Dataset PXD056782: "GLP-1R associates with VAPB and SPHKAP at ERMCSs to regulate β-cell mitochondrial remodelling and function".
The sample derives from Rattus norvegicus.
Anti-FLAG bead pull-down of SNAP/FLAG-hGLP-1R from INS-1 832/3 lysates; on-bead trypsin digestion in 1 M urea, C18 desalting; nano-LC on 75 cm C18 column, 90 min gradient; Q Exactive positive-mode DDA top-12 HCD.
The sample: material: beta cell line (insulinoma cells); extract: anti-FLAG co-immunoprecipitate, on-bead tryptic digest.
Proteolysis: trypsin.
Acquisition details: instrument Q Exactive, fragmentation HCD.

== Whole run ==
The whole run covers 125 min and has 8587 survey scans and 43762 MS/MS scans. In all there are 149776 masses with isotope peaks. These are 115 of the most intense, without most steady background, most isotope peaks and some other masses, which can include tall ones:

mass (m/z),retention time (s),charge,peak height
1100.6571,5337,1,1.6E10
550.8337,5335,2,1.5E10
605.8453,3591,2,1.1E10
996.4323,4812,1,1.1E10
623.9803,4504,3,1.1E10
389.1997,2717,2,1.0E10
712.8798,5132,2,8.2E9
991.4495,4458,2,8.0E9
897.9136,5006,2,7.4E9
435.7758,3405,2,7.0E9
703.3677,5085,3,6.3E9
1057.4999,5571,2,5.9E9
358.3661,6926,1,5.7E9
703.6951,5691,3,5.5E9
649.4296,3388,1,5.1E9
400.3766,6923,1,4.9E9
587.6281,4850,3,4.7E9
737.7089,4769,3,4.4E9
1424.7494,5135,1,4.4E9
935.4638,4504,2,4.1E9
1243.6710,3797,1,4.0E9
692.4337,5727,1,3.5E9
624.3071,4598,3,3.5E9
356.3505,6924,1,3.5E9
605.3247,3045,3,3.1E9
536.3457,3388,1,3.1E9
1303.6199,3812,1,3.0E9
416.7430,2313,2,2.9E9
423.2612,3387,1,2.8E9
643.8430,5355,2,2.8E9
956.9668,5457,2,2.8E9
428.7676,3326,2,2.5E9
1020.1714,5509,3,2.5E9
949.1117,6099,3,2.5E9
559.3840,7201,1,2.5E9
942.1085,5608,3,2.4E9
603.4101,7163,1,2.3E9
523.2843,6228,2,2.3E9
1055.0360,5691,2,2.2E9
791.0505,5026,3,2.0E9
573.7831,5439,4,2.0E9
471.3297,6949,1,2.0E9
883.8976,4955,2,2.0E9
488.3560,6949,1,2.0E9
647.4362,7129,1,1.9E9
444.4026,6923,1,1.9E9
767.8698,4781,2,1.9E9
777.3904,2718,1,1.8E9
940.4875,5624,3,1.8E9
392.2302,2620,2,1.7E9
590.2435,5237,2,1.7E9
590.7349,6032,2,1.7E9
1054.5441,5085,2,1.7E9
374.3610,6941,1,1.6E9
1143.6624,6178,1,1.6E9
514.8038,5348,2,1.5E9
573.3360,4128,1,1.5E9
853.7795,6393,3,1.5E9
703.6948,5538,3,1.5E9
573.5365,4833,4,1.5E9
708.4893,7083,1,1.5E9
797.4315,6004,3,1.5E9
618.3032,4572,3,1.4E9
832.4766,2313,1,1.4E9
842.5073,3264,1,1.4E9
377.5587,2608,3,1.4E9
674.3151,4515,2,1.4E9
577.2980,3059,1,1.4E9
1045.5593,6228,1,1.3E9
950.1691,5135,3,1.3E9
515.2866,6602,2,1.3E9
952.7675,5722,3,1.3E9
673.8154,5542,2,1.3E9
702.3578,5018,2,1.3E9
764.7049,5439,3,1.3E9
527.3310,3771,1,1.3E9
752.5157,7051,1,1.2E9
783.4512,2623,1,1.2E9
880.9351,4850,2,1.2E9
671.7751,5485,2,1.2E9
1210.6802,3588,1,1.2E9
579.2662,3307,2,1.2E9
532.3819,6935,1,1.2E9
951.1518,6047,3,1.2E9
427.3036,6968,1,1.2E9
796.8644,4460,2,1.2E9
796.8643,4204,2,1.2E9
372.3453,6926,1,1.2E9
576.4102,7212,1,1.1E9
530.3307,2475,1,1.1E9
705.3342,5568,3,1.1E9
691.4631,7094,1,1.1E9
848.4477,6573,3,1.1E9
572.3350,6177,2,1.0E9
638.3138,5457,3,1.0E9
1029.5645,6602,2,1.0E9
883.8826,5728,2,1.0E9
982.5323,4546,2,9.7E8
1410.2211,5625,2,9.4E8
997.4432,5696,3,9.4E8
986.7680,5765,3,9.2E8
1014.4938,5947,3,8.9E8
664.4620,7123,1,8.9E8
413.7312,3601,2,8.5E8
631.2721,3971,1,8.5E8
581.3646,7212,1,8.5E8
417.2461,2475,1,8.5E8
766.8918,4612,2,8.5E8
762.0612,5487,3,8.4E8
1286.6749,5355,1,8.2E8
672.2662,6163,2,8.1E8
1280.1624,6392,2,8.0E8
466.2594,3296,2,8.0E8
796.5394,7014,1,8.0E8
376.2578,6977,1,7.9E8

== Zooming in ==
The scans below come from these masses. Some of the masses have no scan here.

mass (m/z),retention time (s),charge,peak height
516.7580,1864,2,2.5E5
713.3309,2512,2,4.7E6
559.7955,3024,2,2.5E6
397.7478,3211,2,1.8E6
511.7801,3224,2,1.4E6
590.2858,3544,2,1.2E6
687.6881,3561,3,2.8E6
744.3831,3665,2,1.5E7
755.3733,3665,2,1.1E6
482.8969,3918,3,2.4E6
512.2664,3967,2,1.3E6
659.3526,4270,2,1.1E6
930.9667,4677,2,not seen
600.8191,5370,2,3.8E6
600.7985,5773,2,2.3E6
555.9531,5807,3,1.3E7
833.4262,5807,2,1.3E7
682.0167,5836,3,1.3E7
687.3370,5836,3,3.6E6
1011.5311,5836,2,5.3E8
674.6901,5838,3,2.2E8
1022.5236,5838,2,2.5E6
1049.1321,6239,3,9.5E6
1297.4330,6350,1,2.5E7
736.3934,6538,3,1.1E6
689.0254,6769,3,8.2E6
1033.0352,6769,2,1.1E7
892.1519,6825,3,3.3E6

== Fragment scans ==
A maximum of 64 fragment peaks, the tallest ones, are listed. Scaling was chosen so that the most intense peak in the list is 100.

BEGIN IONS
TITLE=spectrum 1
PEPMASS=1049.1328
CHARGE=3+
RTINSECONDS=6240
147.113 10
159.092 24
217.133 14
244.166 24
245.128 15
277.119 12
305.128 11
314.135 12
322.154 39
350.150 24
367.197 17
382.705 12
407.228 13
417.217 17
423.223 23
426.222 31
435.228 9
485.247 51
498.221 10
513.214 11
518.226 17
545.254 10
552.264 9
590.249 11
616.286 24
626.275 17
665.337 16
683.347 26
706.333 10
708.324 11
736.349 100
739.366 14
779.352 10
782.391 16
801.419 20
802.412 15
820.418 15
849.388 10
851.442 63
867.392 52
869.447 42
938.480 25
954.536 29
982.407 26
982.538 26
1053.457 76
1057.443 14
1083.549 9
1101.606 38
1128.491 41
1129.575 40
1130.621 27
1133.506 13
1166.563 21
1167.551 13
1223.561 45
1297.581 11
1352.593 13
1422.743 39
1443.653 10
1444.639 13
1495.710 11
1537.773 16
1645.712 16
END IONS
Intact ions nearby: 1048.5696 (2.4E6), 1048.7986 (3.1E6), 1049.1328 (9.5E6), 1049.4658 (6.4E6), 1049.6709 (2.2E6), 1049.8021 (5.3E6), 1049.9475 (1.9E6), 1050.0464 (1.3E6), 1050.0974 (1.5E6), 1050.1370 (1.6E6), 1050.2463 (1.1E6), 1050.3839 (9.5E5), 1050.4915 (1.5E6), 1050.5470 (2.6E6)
Labelled peaks:
147.113,y1+
159.092,immonium W
314.135,internal PSE
322.154,a2+
350.150,b2+
423.223,y3+
513.214,b3+
518.226,y9-H2O++
545.254,internal YPFH
552.264,y4+
590.249,internal PSEFE
616.286,internal PFHYA
736.349,y6+
849.388,y7-H2O+
867.392,y7+
982.407,y8+
1053.457,y9+
1057.443,b7+
1128.491,b8+
1223.561,y11+
1352.593,y12+
1443.653,b11+
1645.712,b13+
Ranked matches:
#1 WYYPFHYAPFASDFEGIADMPSEFEK selected as M+1, 99%

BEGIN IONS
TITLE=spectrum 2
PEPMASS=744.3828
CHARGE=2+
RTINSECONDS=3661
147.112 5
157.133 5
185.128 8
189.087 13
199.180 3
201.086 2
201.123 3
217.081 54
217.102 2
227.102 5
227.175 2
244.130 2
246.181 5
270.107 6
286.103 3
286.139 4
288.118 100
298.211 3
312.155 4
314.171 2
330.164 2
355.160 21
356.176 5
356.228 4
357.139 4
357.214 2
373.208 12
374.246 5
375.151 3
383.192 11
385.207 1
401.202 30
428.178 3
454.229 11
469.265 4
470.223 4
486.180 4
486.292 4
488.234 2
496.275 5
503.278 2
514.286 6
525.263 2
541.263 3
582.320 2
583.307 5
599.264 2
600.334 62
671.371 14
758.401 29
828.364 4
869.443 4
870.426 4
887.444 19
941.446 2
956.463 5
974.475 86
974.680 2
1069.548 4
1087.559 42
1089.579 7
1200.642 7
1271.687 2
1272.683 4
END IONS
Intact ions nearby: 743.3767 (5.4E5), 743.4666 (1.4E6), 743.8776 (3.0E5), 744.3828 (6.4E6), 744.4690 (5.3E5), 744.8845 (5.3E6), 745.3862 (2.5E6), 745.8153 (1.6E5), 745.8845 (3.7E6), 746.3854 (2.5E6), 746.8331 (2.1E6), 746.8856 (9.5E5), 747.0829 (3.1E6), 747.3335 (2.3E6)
Labelled peaks:
147.112,y1+
157.133,internal AL-CO
185.128,internal AL
189.087,a2+
199.180,internal LL-CO
201.086,internal EA
201.123,internal LS
217.081,b2+
227.102,internal PE
227.175,internal LL
246.181,y2+
270.107,b3-H2O+
288.118,b3+
298.211,internal ALL
312.155,internal LSE-H2O
314.171,internal EAL
330.164,internal LSE
355.160,internal PEQ
356.228,y3-H2O+
357.214,y3-NH3+
373.208,a4+
375.151,internal SESA
383.192,b4-H2O+
401.202,b4+
454.229,internal PEQV
486.292,a5+
496.275,b5-H2O+
503.278,y4+
514.286,b5+
582.320,y5-H2O+
583.307,b6-H2O+
600.334,y5+
671.371,y6+
758.401,y7+
887.444,y8+
956.463,y9-H2O+
974.475,y9+
1069.548,y10-H2O+
1087.559,y10+
1200.642,y11+
1271.687,y12+
Ranked matches:
#1 SEALLSESAPEQVK, 99%

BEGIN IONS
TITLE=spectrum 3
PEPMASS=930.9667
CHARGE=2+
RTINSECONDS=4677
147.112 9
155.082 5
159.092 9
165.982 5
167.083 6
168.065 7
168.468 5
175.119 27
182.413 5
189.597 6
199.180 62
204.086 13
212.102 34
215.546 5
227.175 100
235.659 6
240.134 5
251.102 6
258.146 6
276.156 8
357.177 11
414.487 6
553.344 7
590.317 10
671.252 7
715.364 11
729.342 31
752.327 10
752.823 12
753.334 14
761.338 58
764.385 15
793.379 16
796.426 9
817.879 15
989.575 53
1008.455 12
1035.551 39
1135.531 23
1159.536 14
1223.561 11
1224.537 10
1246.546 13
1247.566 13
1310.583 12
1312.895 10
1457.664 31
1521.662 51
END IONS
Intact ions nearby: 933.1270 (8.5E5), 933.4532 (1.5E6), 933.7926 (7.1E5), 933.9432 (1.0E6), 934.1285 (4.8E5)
Labelled peaks:
147.112,y1+
199.180,a2+
212.102,internal PN
227.175,b2+
258.146,y2-H2O+
276.156,y2+
729.342,y13-CH4SO++
752.327,y13-H2O++
752.823,y13-NH3++
761.338,y13++
764.385,y6+
817.879,y14++
1008.455,y8+
1223.561,y10+
1310.583,y11+
1457.664,y13-CH4SO+
1521.662,y13+
Ranked matches:
#1 ILLPNSSQDELM(+15.99)EVEK, 99%

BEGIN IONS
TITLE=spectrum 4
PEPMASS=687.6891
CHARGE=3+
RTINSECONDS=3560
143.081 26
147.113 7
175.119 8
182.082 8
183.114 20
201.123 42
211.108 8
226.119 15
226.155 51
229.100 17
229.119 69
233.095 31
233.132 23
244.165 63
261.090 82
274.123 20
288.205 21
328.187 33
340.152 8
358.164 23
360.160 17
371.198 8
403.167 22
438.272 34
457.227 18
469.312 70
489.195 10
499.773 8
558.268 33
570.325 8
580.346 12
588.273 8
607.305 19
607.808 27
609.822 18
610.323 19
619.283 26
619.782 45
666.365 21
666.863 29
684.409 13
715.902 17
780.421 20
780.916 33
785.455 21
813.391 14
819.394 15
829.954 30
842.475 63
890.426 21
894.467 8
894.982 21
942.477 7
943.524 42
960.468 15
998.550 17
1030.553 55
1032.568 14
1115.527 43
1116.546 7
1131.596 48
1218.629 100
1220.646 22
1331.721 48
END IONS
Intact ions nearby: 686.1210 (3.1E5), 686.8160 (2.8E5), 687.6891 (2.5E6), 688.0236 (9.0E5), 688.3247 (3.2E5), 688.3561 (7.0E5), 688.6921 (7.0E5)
Labelled peaks:
143.081,b2+
147.113,y1+
183.114,internal LS-H2O
201.123,internal LS
211.108,internal EV-H2O
226.119,internal QP
226.155,y2-H2O+
229.119,internal EV
233.095,internal ME-CO
244.165,y2+
261.090,internal ME
274.123,b3+
328.187,internal VEV
340.152,internal EVE-H2O
358.164,internal EVE
360.160,internal MEV
403.167,b4+
457.227,internal EVEV
469.312,y4+
580.346,y5-NH3+
609.822,y12++
610.323,y12++ 13C
666.365,y13++
666.863,y13++ 13C
684.409,y6+
715.902,y14++
780.421,y15++
780.916,y15++ 13C
785.455,y7+
829.954,y16++
842.475,y8+
894.467,y17++
943.524,y9+
1030.553,y10+
1131.596,y11+
1218.629,y12+
1331.721,y13+
Ranked matches:
#1 AAMEVEVLSTSTGTSQPKPK, 99%

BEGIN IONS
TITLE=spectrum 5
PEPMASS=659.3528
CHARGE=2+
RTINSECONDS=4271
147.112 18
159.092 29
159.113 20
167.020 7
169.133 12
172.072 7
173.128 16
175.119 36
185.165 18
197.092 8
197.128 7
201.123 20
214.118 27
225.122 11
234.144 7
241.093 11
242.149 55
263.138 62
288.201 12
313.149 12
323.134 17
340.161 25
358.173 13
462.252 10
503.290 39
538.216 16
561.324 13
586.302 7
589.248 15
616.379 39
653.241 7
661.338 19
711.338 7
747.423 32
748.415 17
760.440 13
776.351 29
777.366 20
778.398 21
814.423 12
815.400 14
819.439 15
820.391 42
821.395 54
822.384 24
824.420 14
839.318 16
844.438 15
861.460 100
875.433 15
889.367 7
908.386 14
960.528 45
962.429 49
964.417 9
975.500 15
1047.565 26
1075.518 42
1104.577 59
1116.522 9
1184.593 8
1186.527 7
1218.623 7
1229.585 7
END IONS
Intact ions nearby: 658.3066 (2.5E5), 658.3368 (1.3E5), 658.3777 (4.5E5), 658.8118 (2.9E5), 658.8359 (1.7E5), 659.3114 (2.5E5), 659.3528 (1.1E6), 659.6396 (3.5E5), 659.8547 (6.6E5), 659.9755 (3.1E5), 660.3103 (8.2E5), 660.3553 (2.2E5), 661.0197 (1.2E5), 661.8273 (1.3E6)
Labelled peaks:
175.119,y1+
197.092,b2-NH3+
214.118,b2+
340.161,b4-H2O+
358.173,b4+
503.290,y4+
616.379,y5+
747.423,y6+
815.400,b8+
844.438,y7-NH3+
861.460,y7+
960.528,y8+
1047.565,y9+
1104.577,y10+
1218.623,y11+
Ranked matches:
#1 VNGSVNMLNLTR, 99%

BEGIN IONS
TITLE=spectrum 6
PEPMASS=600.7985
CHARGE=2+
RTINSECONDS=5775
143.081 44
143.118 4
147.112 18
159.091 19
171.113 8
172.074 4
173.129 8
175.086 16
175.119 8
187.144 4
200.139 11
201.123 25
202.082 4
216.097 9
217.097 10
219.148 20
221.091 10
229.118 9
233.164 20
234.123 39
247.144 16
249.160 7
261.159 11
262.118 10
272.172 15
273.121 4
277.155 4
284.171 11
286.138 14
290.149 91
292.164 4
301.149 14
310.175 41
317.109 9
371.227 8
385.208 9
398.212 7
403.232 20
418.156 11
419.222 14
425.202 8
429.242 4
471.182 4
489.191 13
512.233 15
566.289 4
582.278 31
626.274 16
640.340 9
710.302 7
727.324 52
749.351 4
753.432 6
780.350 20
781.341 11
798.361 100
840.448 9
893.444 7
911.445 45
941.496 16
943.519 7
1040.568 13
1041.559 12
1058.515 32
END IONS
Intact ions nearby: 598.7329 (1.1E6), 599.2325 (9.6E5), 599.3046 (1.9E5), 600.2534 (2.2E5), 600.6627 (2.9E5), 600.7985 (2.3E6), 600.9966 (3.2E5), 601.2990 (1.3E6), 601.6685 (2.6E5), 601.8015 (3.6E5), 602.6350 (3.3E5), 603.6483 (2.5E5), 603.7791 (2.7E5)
Labelled peaks:
143.081,b1+
147.112,y1+
202.082,internal NS
216.097,internal TN
233.164,internal FL-CO
261.159,internal FL
290.149,b2+
292.164,y2-H2O+
310.175,y2+
317.109,internal NSD
403.232,b3+
418.156,internal TNSD
425.202,y3+
512.233,y4+
626.274,y5+
710.302,y6-NH3+
727.324,y6+
780.350,y7-H2O+
781.341,y7-NH3+
798.361,y7+
911.445,y8+
1058.515,y9+
Ranked matches:
#1 (+43.01)-VFLATNSDYK, 85%

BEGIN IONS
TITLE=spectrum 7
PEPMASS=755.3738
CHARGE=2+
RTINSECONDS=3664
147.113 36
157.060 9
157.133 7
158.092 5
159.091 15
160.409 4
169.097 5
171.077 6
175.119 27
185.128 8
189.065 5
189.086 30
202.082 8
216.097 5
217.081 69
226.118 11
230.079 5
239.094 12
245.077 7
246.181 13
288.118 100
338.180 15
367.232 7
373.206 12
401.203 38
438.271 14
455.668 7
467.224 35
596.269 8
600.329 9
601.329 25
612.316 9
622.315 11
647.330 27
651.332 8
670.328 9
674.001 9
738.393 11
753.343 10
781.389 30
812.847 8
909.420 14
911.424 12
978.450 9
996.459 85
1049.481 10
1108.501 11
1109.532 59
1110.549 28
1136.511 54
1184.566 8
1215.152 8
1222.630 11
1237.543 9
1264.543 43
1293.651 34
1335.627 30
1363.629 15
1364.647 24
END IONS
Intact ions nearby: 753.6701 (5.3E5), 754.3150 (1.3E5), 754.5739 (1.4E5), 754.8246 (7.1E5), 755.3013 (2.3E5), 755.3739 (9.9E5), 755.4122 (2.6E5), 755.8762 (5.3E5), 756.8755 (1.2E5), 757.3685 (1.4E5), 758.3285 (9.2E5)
Against scan 2, this peptide measures about 21.98 Da heavier. Recurring here: that scan's b2+, b3+, b4+, y1+ and y2+. Shifted by that mass: scan 2's y5+ to 622.315, y8+ to 909.420, y9+ to 996.459, y10+ to 1109.532, y11+ to 1222.630.
Labelled peaks:
147.113,y1+
157.133,internal AL-CO
169.097,internal AP
185.128,internal AL
189.086,a2+
217.081,b2+
246.181,y2+
288.118,b3+
373.206,a4+
401.203,b4+
622.315,y5+
647.330,y12++
909.420,y8+
978.450,y9-H2O+
996.459,y9+
1109.532,y10+
1136.511,b11+
1222.630,y11+
1264.543,b12+
1293.651,y12+
1363.629,b13+
Ranked matches:
#1 SEALLSESAPEQVK + a sodium ion in place of a proton (+21.982 Da) (site open), 90%

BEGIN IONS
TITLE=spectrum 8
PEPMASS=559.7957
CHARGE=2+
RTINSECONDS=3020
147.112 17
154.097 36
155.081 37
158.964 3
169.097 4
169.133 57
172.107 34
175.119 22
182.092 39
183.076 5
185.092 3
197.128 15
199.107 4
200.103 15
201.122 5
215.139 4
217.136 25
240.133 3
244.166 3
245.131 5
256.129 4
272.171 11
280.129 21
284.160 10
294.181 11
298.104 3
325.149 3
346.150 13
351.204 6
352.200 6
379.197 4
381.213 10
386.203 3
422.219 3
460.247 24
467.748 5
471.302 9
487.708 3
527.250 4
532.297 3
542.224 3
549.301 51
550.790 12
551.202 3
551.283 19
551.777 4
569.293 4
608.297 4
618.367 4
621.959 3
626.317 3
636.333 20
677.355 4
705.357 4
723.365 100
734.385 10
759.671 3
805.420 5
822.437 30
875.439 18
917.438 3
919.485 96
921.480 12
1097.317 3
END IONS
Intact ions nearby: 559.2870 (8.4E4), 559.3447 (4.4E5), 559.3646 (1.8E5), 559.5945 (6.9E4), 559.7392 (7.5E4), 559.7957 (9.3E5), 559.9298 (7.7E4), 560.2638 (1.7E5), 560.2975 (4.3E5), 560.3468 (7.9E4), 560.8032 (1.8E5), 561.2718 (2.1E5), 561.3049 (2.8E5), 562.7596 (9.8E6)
Labelled peaks:
147.112,y1+
169.097,internal AP
169.133,internal PV-CO
172.107,a2+
182.092,b2-H2O+
183.076,b2-NH3+
185.092,internal SP
197.128,internal PV
200.103,b2+
256.129,internal SPA
280.129,b3-NH3+
284.160,internal PVS
294.181,y2+
379.197,b4-NH3+
381.213,y3+
460.247,y9++
549.301,y5+
550.790,prec-H2O++
551.283,prec-NH3++
636.333,y6+
705.357,y7-H2O+
723.365,y7+
822.437,y8+
919.485,y9+
Ranked matches:
#1 QAPVSSPASFK, 99%

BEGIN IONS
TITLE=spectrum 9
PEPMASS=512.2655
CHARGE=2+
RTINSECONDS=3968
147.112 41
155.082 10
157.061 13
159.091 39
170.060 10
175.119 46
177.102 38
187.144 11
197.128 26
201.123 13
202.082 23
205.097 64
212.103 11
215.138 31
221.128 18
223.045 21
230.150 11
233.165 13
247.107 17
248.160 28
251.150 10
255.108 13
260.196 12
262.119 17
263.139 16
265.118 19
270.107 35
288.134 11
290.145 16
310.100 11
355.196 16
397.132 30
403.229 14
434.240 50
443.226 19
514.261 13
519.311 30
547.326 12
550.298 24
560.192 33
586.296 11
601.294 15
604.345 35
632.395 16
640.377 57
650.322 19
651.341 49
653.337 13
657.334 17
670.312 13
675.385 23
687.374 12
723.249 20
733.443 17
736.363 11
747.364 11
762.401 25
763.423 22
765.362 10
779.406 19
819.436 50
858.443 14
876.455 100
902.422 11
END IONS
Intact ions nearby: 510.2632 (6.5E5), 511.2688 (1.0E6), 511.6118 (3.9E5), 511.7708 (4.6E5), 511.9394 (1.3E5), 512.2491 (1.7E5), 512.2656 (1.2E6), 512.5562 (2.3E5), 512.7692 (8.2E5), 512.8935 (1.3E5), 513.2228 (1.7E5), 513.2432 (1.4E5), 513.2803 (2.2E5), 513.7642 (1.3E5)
Labelled peaks:
147.112,y1+
159.091,immonium W
177.102,a2+
202.082,internal GGS
205.097,b2+
230.150,y2-H2O+
248.160,y2+
262.119,b3+
434.240,y3+
547.326,y4+
604.345,y5+
675.385,y6+
819.436,y8+
858.443,y9-H2O+
876.455,y9+
Ranked matches:
#1 FGGSAGLWTK, 99%

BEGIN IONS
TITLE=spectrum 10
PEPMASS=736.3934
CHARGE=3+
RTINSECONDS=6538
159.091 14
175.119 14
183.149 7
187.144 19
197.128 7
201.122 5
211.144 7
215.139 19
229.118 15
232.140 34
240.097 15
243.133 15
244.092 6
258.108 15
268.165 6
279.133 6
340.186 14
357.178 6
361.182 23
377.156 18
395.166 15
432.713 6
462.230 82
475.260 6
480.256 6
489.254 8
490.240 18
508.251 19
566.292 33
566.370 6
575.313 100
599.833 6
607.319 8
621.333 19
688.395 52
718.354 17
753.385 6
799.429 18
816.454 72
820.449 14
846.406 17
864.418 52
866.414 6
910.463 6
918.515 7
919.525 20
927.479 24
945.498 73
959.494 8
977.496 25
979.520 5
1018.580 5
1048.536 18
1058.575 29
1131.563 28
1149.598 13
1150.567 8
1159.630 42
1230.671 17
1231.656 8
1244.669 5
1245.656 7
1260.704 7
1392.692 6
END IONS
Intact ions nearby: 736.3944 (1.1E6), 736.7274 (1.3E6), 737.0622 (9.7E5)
Labelled peaks:
175.119,y1+
187.144,internal TL-CO
197.128,internal TL-H2O
201.122,internal LD-CO
215.139,internal TL
229.118,internal LD
232.140,y2+
240.097,b2-H2O+
243.133,internal LE
244.092,internal DQ
258.108,b2+
357.178,internal LDQ
361.182,y3+
377.156,b3-H2O+
395.166,b3+
432.713,b7++
462.230,y4+
480.256,a4+
489.254,b8++
490.240,b4-H2O+
508.251,b4+
566.292,b10-H2O++
575.313,y5+
607.319,y11-NH3++
621.333,b5+
688.395,y6+
718.354,b6-H2O+
799.429,y7-NH3+
816.454,y7+
846.406,b7-H2O+
864.418,b7+
927.479,y8-H2O+
945.498,y8+
959.494,b8-H2O+
977.496,b8+
979.520,b17-H2O++
1048.536,b9+
1058.575,y9+
1159.630,y10+
1230.671,y11+
1244.669,b11-H2O+
Ranked matches:
#1 EQHLLDQLATLEQLLTEGR, 99%

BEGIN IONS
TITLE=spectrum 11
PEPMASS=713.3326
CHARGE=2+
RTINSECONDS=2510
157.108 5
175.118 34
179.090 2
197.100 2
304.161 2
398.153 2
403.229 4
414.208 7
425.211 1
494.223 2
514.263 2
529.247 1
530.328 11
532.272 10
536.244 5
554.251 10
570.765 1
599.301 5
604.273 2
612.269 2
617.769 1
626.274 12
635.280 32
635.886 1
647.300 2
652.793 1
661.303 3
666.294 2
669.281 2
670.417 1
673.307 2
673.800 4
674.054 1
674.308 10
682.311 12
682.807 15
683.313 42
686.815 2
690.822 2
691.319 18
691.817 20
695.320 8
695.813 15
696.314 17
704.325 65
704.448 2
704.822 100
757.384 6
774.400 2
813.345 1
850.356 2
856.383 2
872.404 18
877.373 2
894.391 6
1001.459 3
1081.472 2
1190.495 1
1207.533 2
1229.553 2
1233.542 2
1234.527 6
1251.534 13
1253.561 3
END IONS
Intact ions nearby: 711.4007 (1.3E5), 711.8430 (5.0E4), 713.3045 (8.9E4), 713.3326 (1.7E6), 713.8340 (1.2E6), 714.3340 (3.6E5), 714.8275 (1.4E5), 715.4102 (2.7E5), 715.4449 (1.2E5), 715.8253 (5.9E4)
Labelled peaks:
157.108,y1-H2O+
175.118,y1+
414.208,b4+
425.211,y3+
536.244,y4-H2O+
554.251,y4+
617.769,b11-NH3++
626.274,b11++
635.280,y11++
669.281,y5+
704.325,prec-H2O++
704.822,prec-NH3++
757.384,b7+
872.404,b8+
1001.459,b9+
1233.542,b11-H2O+
1234.527,b11-NH3+
1251.534,b11+
Ranked matches:
#1 RAGELTEDEVER, carrying a sodium ion in place of a proton (+21.982 Da) at an undetermined site, 90%

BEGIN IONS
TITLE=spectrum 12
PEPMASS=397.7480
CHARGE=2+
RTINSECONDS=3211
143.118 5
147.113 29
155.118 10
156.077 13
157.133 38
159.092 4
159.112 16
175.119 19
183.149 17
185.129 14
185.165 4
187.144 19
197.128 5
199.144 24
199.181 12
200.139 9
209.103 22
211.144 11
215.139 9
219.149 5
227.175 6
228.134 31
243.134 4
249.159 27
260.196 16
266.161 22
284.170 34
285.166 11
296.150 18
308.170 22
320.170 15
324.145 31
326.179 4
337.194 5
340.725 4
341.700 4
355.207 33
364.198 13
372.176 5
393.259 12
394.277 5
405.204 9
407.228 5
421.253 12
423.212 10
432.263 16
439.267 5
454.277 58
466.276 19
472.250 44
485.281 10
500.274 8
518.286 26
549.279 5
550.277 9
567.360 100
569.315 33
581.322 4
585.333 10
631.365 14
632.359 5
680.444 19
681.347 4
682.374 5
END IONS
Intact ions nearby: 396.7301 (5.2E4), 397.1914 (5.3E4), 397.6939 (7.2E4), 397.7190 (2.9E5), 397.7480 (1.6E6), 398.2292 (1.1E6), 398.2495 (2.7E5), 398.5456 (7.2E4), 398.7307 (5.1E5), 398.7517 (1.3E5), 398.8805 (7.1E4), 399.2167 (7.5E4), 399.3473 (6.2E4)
Labelled peaks:
147.113,y1+
200.139,a2+
228.134,b2+
308.170,internal AHV
340.725,y6++
421.253,internal IAHV
454.277,y4+
567.360,y5+
680.444,y6+
Ranked matches:
#1 NLIAHVK, 75%
#2 NLIAVHK, 10%

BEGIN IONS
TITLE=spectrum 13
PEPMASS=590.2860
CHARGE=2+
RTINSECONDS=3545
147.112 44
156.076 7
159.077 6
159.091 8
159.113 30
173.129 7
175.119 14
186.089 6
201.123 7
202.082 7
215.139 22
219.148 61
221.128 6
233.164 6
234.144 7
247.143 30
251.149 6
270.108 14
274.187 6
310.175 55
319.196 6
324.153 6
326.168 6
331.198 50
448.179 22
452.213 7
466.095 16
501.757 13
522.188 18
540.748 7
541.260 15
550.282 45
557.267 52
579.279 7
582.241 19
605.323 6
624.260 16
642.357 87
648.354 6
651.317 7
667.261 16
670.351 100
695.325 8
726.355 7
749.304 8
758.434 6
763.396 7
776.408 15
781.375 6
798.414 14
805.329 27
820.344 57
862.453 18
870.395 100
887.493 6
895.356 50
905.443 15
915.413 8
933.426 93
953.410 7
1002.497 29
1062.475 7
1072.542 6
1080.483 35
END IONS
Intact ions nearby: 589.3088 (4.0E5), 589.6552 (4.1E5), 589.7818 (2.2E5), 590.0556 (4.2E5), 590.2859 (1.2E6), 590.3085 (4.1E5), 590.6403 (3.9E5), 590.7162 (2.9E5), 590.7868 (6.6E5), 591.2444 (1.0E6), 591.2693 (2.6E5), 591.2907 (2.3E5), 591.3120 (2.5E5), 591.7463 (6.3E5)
Labelled peaks:
147.112,y1+
219.148,a2+
247.143,b2+
310.175,y2+
540.748,y9++
749.304,y6+
820.344,y7+
870.395,b8+
915.413,y8-H2O+
933.426,y8+
1062.475,y9-H2O+
1080.483,y9+
Ranked matches:
#1 VFLATNSDYK plus a sodium ion in place of a proton (+21.982 Da), site not determined, 90%

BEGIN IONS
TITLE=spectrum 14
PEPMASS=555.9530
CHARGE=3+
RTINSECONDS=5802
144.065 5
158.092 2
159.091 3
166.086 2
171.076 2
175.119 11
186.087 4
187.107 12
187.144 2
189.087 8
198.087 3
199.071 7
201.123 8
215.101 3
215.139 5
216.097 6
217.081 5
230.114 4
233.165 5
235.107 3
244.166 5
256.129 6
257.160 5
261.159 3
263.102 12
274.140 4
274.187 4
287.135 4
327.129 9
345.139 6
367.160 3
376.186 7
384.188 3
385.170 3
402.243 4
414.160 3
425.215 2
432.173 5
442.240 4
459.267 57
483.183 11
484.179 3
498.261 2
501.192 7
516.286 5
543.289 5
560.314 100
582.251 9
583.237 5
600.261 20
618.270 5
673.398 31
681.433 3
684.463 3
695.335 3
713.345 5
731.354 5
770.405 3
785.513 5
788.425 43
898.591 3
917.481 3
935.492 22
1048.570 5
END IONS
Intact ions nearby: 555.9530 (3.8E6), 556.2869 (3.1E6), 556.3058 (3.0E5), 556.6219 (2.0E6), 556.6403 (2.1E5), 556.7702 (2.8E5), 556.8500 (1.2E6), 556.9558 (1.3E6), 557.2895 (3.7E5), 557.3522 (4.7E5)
Labelled peaks:
158.092,y1-NH3+
175.119,y1+
186.087,internal GQ
187.107,internal SV
187.144,internal IT-CO
189.087,a2+
198.087,internal QS-H2O
199.071,b2-H2O+
215.139,internal IT
216.097,internal QS
217.081,b2+
230.114,internal TQ
233.165,internal LF-CO
235.107,internal FD-CO
256.129,internal SSV-H2O
257.160,y2-NH3+
261.159,internal LF
263.102,internal FD
274.140,internal SSV
274.187,y2+
287.135,internal TGQ
327.129,b3-H2O+
345.139,b3+
376.186,internal LFD
402.243,y3+
414.160,b4-H2O+
432.173,b4+
442.240,y4-NH3+
459.267,y4+
501.192,b5-H2O+
516.286,y9-NH3++
543.289,y5-NH3+
560.314,y5+
600.261,b6-H2O+
618.270,b6+
673.398,y6+
713.345,b7-H2O+
731.354,b7+
770.405,y7-H2O+
788.425,y7+
917.481,y8-H2O+
935.492,y8+
1048.570,y9+
Ranked matches:
#1 DTQSSVLFDITGQVR, 99%

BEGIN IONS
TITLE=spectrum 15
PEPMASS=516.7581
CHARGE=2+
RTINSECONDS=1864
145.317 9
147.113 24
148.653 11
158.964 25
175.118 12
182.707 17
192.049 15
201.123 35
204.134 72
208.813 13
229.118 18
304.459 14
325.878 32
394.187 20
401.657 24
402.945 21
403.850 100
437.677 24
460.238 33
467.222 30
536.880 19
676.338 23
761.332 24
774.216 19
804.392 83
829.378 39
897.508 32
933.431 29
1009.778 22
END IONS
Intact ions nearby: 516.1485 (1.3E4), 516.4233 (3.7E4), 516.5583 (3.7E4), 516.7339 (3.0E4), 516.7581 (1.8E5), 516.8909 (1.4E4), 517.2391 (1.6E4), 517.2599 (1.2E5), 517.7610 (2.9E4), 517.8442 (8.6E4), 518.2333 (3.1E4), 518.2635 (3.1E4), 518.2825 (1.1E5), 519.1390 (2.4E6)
Labelled peaks:
147.113,y1+
201.123,a2+
204.134,y2+
229.118,b2+
394.187,y7-NH3++
467.222,y8++
676.338,y6+
804.392,y7+
829.378,b7+
933.431,y8+
Ranked matches:
#1 VEQHVVDGK, carrying a sodium ion in place of a proton (+21.982 Da) at an undetermined site, 90%

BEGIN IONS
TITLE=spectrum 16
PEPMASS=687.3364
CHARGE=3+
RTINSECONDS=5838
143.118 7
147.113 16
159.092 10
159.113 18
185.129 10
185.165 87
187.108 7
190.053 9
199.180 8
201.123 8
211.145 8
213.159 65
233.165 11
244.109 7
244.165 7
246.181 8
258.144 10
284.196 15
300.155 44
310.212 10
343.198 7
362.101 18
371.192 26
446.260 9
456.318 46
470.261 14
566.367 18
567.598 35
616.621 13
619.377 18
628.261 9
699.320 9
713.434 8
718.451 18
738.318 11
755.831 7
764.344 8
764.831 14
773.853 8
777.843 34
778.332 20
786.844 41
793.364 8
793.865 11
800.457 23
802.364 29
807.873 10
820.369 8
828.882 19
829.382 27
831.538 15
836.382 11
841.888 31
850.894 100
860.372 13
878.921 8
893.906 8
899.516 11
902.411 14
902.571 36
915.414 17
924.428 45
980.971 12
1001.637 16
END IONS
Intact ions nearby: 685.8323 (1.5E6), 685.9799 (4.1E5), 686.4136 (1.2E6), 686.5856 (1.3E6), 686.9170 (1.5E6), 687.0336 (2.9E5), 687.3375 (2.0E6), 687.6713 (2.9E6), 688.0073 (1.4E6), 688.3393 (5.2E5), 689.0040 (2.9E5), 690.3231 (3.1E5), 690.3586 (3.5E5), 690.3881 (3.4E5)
Labelled peaks:
147.113,y1+
185.165,a2+
213.159,b2+
258.144,y2-H2O+
300.155,internal GLE
446.260,y4+
567.598,y15+++
616.621,y16+++
773.853,y13++
793.364,y14-H2O++
793.865,y14-H2O++ 13C
802.364,y14++
841.888,y15-H2O++
850.894,y15++
915.414,y16-H2O++
924.428,y16++
980.971,y17++
Ranked matches:
#1 VLFPGNSTQYNILEGLEK and a calcium ion in place of two protons (+37.947 Da), position not fixed by the fragments, 40%

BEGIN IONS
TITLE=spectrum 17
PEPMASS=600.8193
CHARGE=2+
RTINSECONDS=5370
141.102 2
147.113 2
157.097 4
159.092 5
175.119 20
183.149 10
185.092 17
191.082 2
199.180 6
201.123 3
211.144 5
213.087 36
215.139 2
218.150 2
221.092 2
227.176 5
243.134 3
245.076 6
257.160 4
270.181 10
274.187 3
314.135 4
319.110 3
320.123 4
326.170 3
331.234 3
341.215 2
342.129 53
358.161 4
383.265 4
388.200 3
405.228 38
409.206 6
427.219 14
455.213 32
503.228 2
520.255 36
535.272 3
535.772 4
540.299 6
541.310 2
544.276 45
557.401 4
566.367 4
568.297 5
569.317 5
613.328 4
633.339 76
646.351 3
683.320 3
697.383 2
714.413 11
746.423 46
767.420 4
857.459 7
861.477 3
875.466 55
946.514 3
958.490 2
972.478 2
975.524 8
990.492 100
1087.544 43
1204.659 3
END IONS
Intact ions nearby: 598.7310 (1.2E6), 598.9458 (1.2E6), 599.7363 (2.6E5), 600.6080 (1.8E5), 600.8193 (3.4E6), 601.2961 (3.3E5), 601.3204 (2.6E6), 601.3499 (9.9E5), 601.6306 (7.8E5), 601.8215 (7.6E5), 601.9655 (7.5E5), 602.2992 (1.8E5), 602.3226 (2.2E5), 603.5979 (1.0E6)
Labelled peaks:
175.119,y1+
183.149,a2+
185.092,internal PD-CO
199.180,internal II-CO
211.144,b2+
213.087,internal PD
215.139,internal EI-CO
227.176,internal II
243.134,internal EI
245.076,internal DE
257.160,y2-NH3+
274.187,y2+
326.170,b3+
342.129,internal PDE
358.161,internal DEI
388.200,y3-NH3+
405.228,y3+
427.219,a4+
455.213,b4+
503.228,y4-NH3+
520.255,y4+
535.272,y9-H2O++
535.772,y9-H2O++ 13C
540.299,a5+
544.276,y9++
568.297,b5+
633.339,y5+
683.320,internal PDEIID
746.423,y6+
857.459,y7-H2O+
875.466,y7+
972.478,y8-H2O+
990.492,y8+
1087.544,y9+
Ranked matches:
#1 IPDEIIDMVR, 99%

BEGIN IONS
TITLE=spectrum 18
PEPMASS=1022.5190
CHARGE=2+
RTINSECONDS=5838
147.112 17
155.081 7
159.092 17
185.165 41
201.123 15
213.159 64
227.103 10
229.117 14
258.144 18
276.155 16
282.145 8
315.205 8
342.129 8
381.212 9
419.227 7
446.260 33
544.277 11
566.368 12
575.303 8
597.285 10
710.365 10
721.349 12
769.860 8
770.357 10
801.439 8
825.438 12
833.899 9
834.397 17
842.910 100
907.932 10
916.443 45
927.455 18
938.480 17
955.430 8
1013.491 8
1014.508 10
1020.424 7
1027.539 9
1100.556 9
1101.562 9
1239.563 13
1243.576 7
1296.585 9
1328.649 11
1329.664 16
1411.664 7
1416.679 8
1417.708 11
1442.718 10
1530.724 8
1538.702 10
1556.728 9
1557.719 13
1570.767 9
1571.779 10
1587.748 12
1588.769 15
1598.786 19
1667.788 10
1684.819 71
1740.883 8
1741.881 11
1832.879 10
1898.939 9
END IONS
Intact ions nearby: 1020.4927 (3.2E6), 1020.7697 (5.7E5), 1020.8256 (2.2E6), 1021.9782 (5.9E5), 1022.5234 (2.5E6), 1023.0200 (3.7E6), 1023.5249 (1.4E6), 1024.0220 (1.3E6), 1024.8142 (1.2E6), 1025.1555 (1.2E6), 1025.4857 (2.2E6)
Labelled peaks:
147.112,y1+
155.081,internal PG
185.165,a2+
213.159,b2+
258.144,y2-H2O+
276.155,y2+
446.260,y4+
597.285,y5+
710.365,y6+
833.899,y15-H2O++
834.397,y15-NH3++
842.910,y15++
907.932,y16-NH3++
916.443,y16++
927.455,b9-NH3+
1100.556,y9+
1101.562,y9+ 13C
1329.664,y11+
1530.724,y13+
1587.748,y14+
1598.786,b14+
1667.788,y15-NH3+
1684.819,y15+
Ranked matches:
#1 VLFPGNSTQYNILEGLEK and a sodium ion in place of a proton (+21.982 Da), position not fixed by the fragments, 90%

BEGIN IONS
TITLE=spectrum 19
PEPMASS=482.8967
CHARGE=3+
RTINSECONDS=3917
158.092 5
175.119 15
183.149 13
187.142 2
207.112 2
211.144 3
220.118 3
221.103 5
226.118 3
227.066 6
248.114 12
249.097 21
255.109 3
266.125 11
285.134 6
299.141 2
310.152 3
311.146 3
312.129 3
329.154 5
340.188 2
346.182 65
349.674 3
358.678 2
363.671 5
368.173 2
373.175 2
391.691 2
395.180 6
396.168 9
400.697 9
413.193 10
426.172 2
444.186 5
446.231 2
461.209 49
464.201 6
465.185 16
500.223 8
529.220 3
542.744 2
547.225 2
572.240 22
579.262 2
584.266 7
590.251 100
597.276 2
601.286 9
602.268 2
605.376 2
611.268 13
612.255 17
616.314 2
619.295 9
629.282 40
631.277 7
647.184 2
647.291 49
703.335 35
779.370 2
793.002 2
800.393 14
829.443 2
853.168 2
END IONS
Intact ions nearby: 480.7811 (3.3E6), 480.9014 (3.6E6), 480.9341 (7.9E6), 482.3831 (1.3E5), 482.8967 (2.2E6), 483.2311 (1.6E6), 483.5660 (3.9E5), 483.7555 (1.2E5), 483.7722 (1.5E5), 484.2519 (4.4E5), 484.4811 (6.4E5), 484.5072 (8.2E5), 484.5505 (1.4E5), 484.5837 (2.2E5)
Labelled peaks:
158.092,y1-NH3+
175.119,y1+
183.149,internal PL-CO
211.144,internal PL
248.114,b2-H2O+
249.097,b2-NH3+
266.125,b2+
285.134,internal HF
329.154,y3-NH3+
340.188,internal PLE
346.182,y3+
363.671,b6-H2O++
391.691,y7-H2O++
395.180,b3-H2O+
396.168,b3-NH3+
400.697,y7++
413.193,b3+
444.186,y4-NH3+
461.209,y4+
500.223,b4+
542.744,b9-NH3++
572.240,y5-H2O+
590.251,y5+
619.295,a5+
629.282,b5-H2O+
647.291,b5+
703.335,y6+
800.393,y7+
Ranked matches:
#1 QHFSFPLEDGNR, 99%

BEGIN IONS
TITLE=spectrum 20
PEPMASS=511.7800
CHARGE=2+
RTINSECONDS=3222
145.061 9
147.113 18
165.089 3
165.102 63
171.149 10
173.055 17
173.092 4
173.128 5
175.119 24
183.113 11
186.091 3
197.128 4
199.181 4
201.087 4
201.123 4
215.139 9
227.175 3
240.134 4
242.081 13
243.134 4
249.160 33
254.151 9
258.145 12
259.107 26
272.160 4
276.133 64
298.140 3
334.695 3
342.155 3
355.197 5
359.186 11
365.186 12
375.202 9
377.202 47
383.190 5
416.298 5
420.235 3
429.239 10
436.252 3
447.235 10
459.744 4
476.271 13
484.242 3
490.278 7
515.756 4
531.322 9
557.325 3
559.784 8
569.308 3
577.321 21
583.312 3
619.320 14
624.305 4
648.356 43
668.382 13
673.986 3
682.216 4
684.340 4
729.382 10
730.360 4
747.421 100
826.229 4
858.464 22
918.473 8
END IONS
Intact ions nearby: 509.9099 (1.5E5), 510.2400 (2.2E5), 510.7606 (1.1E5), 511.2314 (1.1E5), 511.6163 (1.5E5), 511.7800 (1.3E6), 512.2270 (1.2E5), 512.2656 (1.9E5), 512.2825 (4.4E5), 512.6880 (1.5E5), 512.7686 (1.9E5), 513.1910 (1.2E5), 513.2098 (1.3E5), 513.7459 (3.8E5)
Labelled peaks:
147.113,y1+
173.092,internal AT
173.128,internal TV-CO
183.113,internal TV-H2O
201.123,internal TV
254.151,internal VAT-H2O
258.145,y2-H2O+
259.107,b2-NH3+
272.160,internal VAT
276.133,b2+
375.202,b3+
377.202,y3+
429.239,y8-H2O++
476.271,y4+
577.321,y5+
648.356,y6+
747.421,y7+
Ranked matches:
#1 FQVATVTEK, 99%

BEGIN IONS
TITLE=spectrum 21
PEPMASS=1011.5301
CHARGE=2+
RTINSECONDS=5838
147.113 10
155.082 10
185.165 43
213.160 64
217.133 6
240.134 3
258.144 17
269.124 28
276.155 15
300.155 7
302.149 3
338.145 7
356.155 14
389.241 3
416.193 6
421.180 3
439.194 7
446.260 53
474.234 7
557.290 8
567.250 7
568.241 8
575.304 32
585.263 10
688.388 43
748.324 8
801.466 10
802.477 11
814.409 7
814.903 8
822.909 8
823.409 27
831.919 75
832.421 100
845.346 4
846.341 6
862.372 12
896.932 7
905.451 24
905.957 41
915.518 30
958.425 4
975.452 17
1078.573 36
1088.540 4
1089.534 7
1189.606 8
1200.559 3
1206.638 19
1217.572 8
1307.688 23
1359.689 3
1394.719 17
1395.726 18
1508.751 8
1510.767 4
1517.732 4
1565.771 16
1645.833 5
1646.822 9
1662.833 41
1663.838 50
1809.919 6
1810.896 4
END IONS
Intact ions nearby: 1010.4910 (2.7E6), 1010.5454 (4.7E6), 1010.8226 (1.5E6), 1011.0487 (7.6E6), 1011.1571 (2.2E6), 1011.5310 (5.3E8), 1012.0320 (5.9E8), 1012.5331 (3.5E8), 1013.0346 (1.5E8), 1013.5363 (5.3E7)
Compared with scan 18, the neutral mass is about 21.98 Da lighter. The peaks in common include that scan's b2+, y1+, y2+ and y4+. Moved by the same mass: scan 18's y5+ to 575.304, y6+ to 688.388, y9+ to 1078.573, y11+ to 1307.688, y13+ to 1508.751.
Labelled peaks:
147.113,y1+
155.082,internal PG
185.165,a2+
213.160,b2+
258.144,y2-H2O+
269.124,internal PGN
276.155,y2+
300.155,internal LEG
302.149,internal FPG
356.155,internal PGNS
389.241,y3+
416.193,internal FPGN
446.260,y4+
557.290,y5-H2O+
575.304,y5+
585.263,internal PGNSTQ
688.388,y6+
801.466,y7+
822.909,y15-H2O++
823.409,y15-NH3++
831.919,y15++
832.421,y15++ 13C
896.932,y16-NH3++
905.451,y16++
905.957,y16++ 13C
915.518,y8+
1078.573,y9+
1089.534,b10-H2O+
1189.606,y10-NH3+
1206.638,y10+
1307.688,y11+
1394.719,y12+
1395.726,y12+ 13C
1508.751,y13+
1565.771,y14+
1645.833,y15-NH3+
1646.822,y15-NH3+ 13C
1662.833,y15+
1663.838,y15+ 13C
1809.919,y16+
Ranked matches:
#1 VLFPGNSTQYNILEGLEK, 99%

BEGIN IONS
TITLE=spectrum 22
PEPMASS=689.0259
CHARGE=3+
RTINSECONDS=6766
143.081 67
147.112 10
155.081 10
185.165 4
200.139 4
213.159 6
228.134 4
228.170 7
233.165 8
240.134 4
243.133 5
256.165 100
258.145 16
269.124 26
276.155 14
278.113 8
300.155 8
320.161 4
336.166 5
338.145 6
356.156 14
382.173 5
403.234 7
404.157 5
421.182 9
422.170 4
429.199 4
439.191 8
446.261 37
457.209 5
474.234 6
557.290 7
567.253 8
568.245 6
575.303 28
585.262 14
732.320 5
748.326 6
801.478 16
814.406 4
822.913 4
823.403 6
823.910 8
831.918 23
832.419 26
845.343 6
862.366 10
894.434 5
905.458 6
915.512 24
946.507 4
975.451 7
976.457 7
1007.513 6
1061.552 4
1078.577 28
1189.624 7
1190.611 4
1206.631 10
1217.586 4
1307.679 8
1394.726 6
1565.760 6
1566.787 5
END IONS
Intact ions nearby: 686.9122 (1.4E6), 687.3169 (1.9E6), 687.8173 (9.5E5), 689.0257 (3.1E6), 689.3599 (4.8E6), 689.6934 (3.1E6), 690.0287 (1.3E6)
Relative to scan 21, this peptide measures about 43.01 Da heavier. Shared peaks include that scan's y7+, y8+, y9+, y10+, y11+, y12+, y15++ and y16++. Shifted by that mass: that scan's b2+ to 256.165.
Labelled peaks:
143.081,b1+
147.112,y1+
155.081,internal PG
200.139,internal NI-CO
228.134,internal NI
228.170,a2+
243.133,internal LE
256.165,b2+
258.145,y2-H2O+
269.124,internal PGN
276.155,y2+
278.113,internal YN
300.155,internal LEG
356.156,internal PGNS
403.234,b3+
429.199,internal EGLE
446.261,y4+
557.290,y5-H2O+
575.303,y5+
585.262,internal PGNSTQ
801.478,y7+
822.913,y15-H2O++
823.403,y15-NH3++
823.910,y15-NH3++ 13C
831.918,y15++
832.419,y15++ 13C
905.458,y16++
915.512,y8+
1061.552,y9-NH3+
1078.577,y9+
1206.631,y10+
1307.679,y11+
1394.726,y12+
Ranked matches:
#1 (+43.01)-VLFPGNSTQYNILEGLEK, 85%

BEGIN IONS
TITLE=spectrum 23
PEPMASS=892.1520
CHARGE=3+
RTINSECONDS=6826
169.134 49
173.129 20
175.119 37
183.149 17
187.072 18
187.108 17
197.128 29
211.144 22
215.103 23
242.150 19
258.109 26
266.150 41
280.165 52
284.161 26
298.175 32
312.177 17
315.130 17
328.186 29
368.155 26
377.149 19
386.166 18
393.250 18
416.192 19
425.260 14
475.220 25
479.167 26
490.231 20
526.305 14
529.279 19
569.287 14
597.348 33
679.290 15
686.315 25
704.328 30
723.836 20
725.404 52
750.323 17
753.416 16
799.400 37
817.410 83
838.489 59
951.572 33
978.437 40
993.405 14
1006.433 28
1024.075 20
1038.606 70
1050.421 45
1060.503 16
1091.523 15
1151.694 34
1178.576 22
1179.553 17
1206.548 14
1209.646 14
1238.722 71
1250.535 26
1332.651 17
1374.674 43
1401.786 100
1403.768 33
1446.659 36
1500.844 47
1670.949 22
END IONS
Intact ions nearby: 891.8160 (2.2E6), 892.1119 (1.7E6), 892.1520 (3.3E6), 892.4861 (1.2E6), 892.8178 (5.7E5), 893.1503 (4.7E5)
Labelled peaks: -
Ranked matches: unidentified

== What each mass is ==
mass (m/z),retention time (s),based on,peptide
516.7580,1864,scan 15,"VEQHVVDGK and a sodium ion in place of a proton (+21.982 Da), position not fixed by the fragments"
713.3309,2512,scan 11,RAGELTEDEVER + a sodium ion in place of a proton (+21.982 Da) (site open)
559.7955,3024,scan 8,QAPVSSPASFK
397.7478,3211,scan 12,NLIAHVK (uncertain)
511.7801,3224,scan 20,FQVATVTEK
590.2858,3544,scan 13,"VFLATNSDYK, carrying a sodium ion in place of a proton (+21.982 Da) at an undetermined site"
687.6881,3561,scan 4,AAMEVEVLSTSTGTSQPKPK
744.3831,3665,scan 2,SEALLSESAPEQVK
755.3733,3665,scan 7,SEALLSESAPEQVK with a sodium ion in place of a proton (+21.982 Da); the site is not settled
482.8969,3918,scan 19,QHFSFPLEDGNR
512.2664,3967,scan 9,FGGSAGLWTK
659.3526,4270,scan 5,VNGSVNMLNLTR
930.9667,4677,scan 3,ILLPNSSQDELM(+15.99)EVEK
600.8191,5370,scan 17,IPDEIIDMVR
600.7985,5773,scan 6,(+43.01)-VFLATNSDYK
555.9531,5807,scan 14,DTQSSVLFDITGQVR
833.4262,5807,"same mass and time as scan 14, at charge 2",DTQSSVLFDITGQVR
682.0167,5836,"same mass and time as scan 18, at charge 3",VLFPGNSTQYNILEGLEK with a sodium ion in place of a proton (+21.982 Da) (unlocalised)
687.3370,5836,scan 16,VLFPGNSTQYNILEGLEK with a calcium ion in place of two protons (+37.947 Da); the site is not settled (only a guess)
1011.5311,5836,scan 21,VLFPGNSTQYNILEGLEK
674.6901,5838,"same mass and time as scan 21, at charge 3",VLFPGNSTQYNILEGLEK
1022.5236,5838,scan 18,"VLFPGNSTQYNILEGLEK and a sodium ion in place of a proton (+21.982 Da), position not fixed by the fragments"
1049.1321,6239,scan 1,WYYPFHYAPFASDFEGIADMPSEFEK selected as M+1
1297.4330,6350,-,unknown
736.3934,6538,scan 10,EQHLLDQLATLEQLLTEGR
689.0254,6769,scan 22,(+43.01)-VLFPGNSTQYNILEGLEK
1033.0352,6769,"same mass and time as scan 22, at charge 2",(+43.01)-VLFPGNSTQYNILEGLEK
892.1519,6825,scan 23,unknown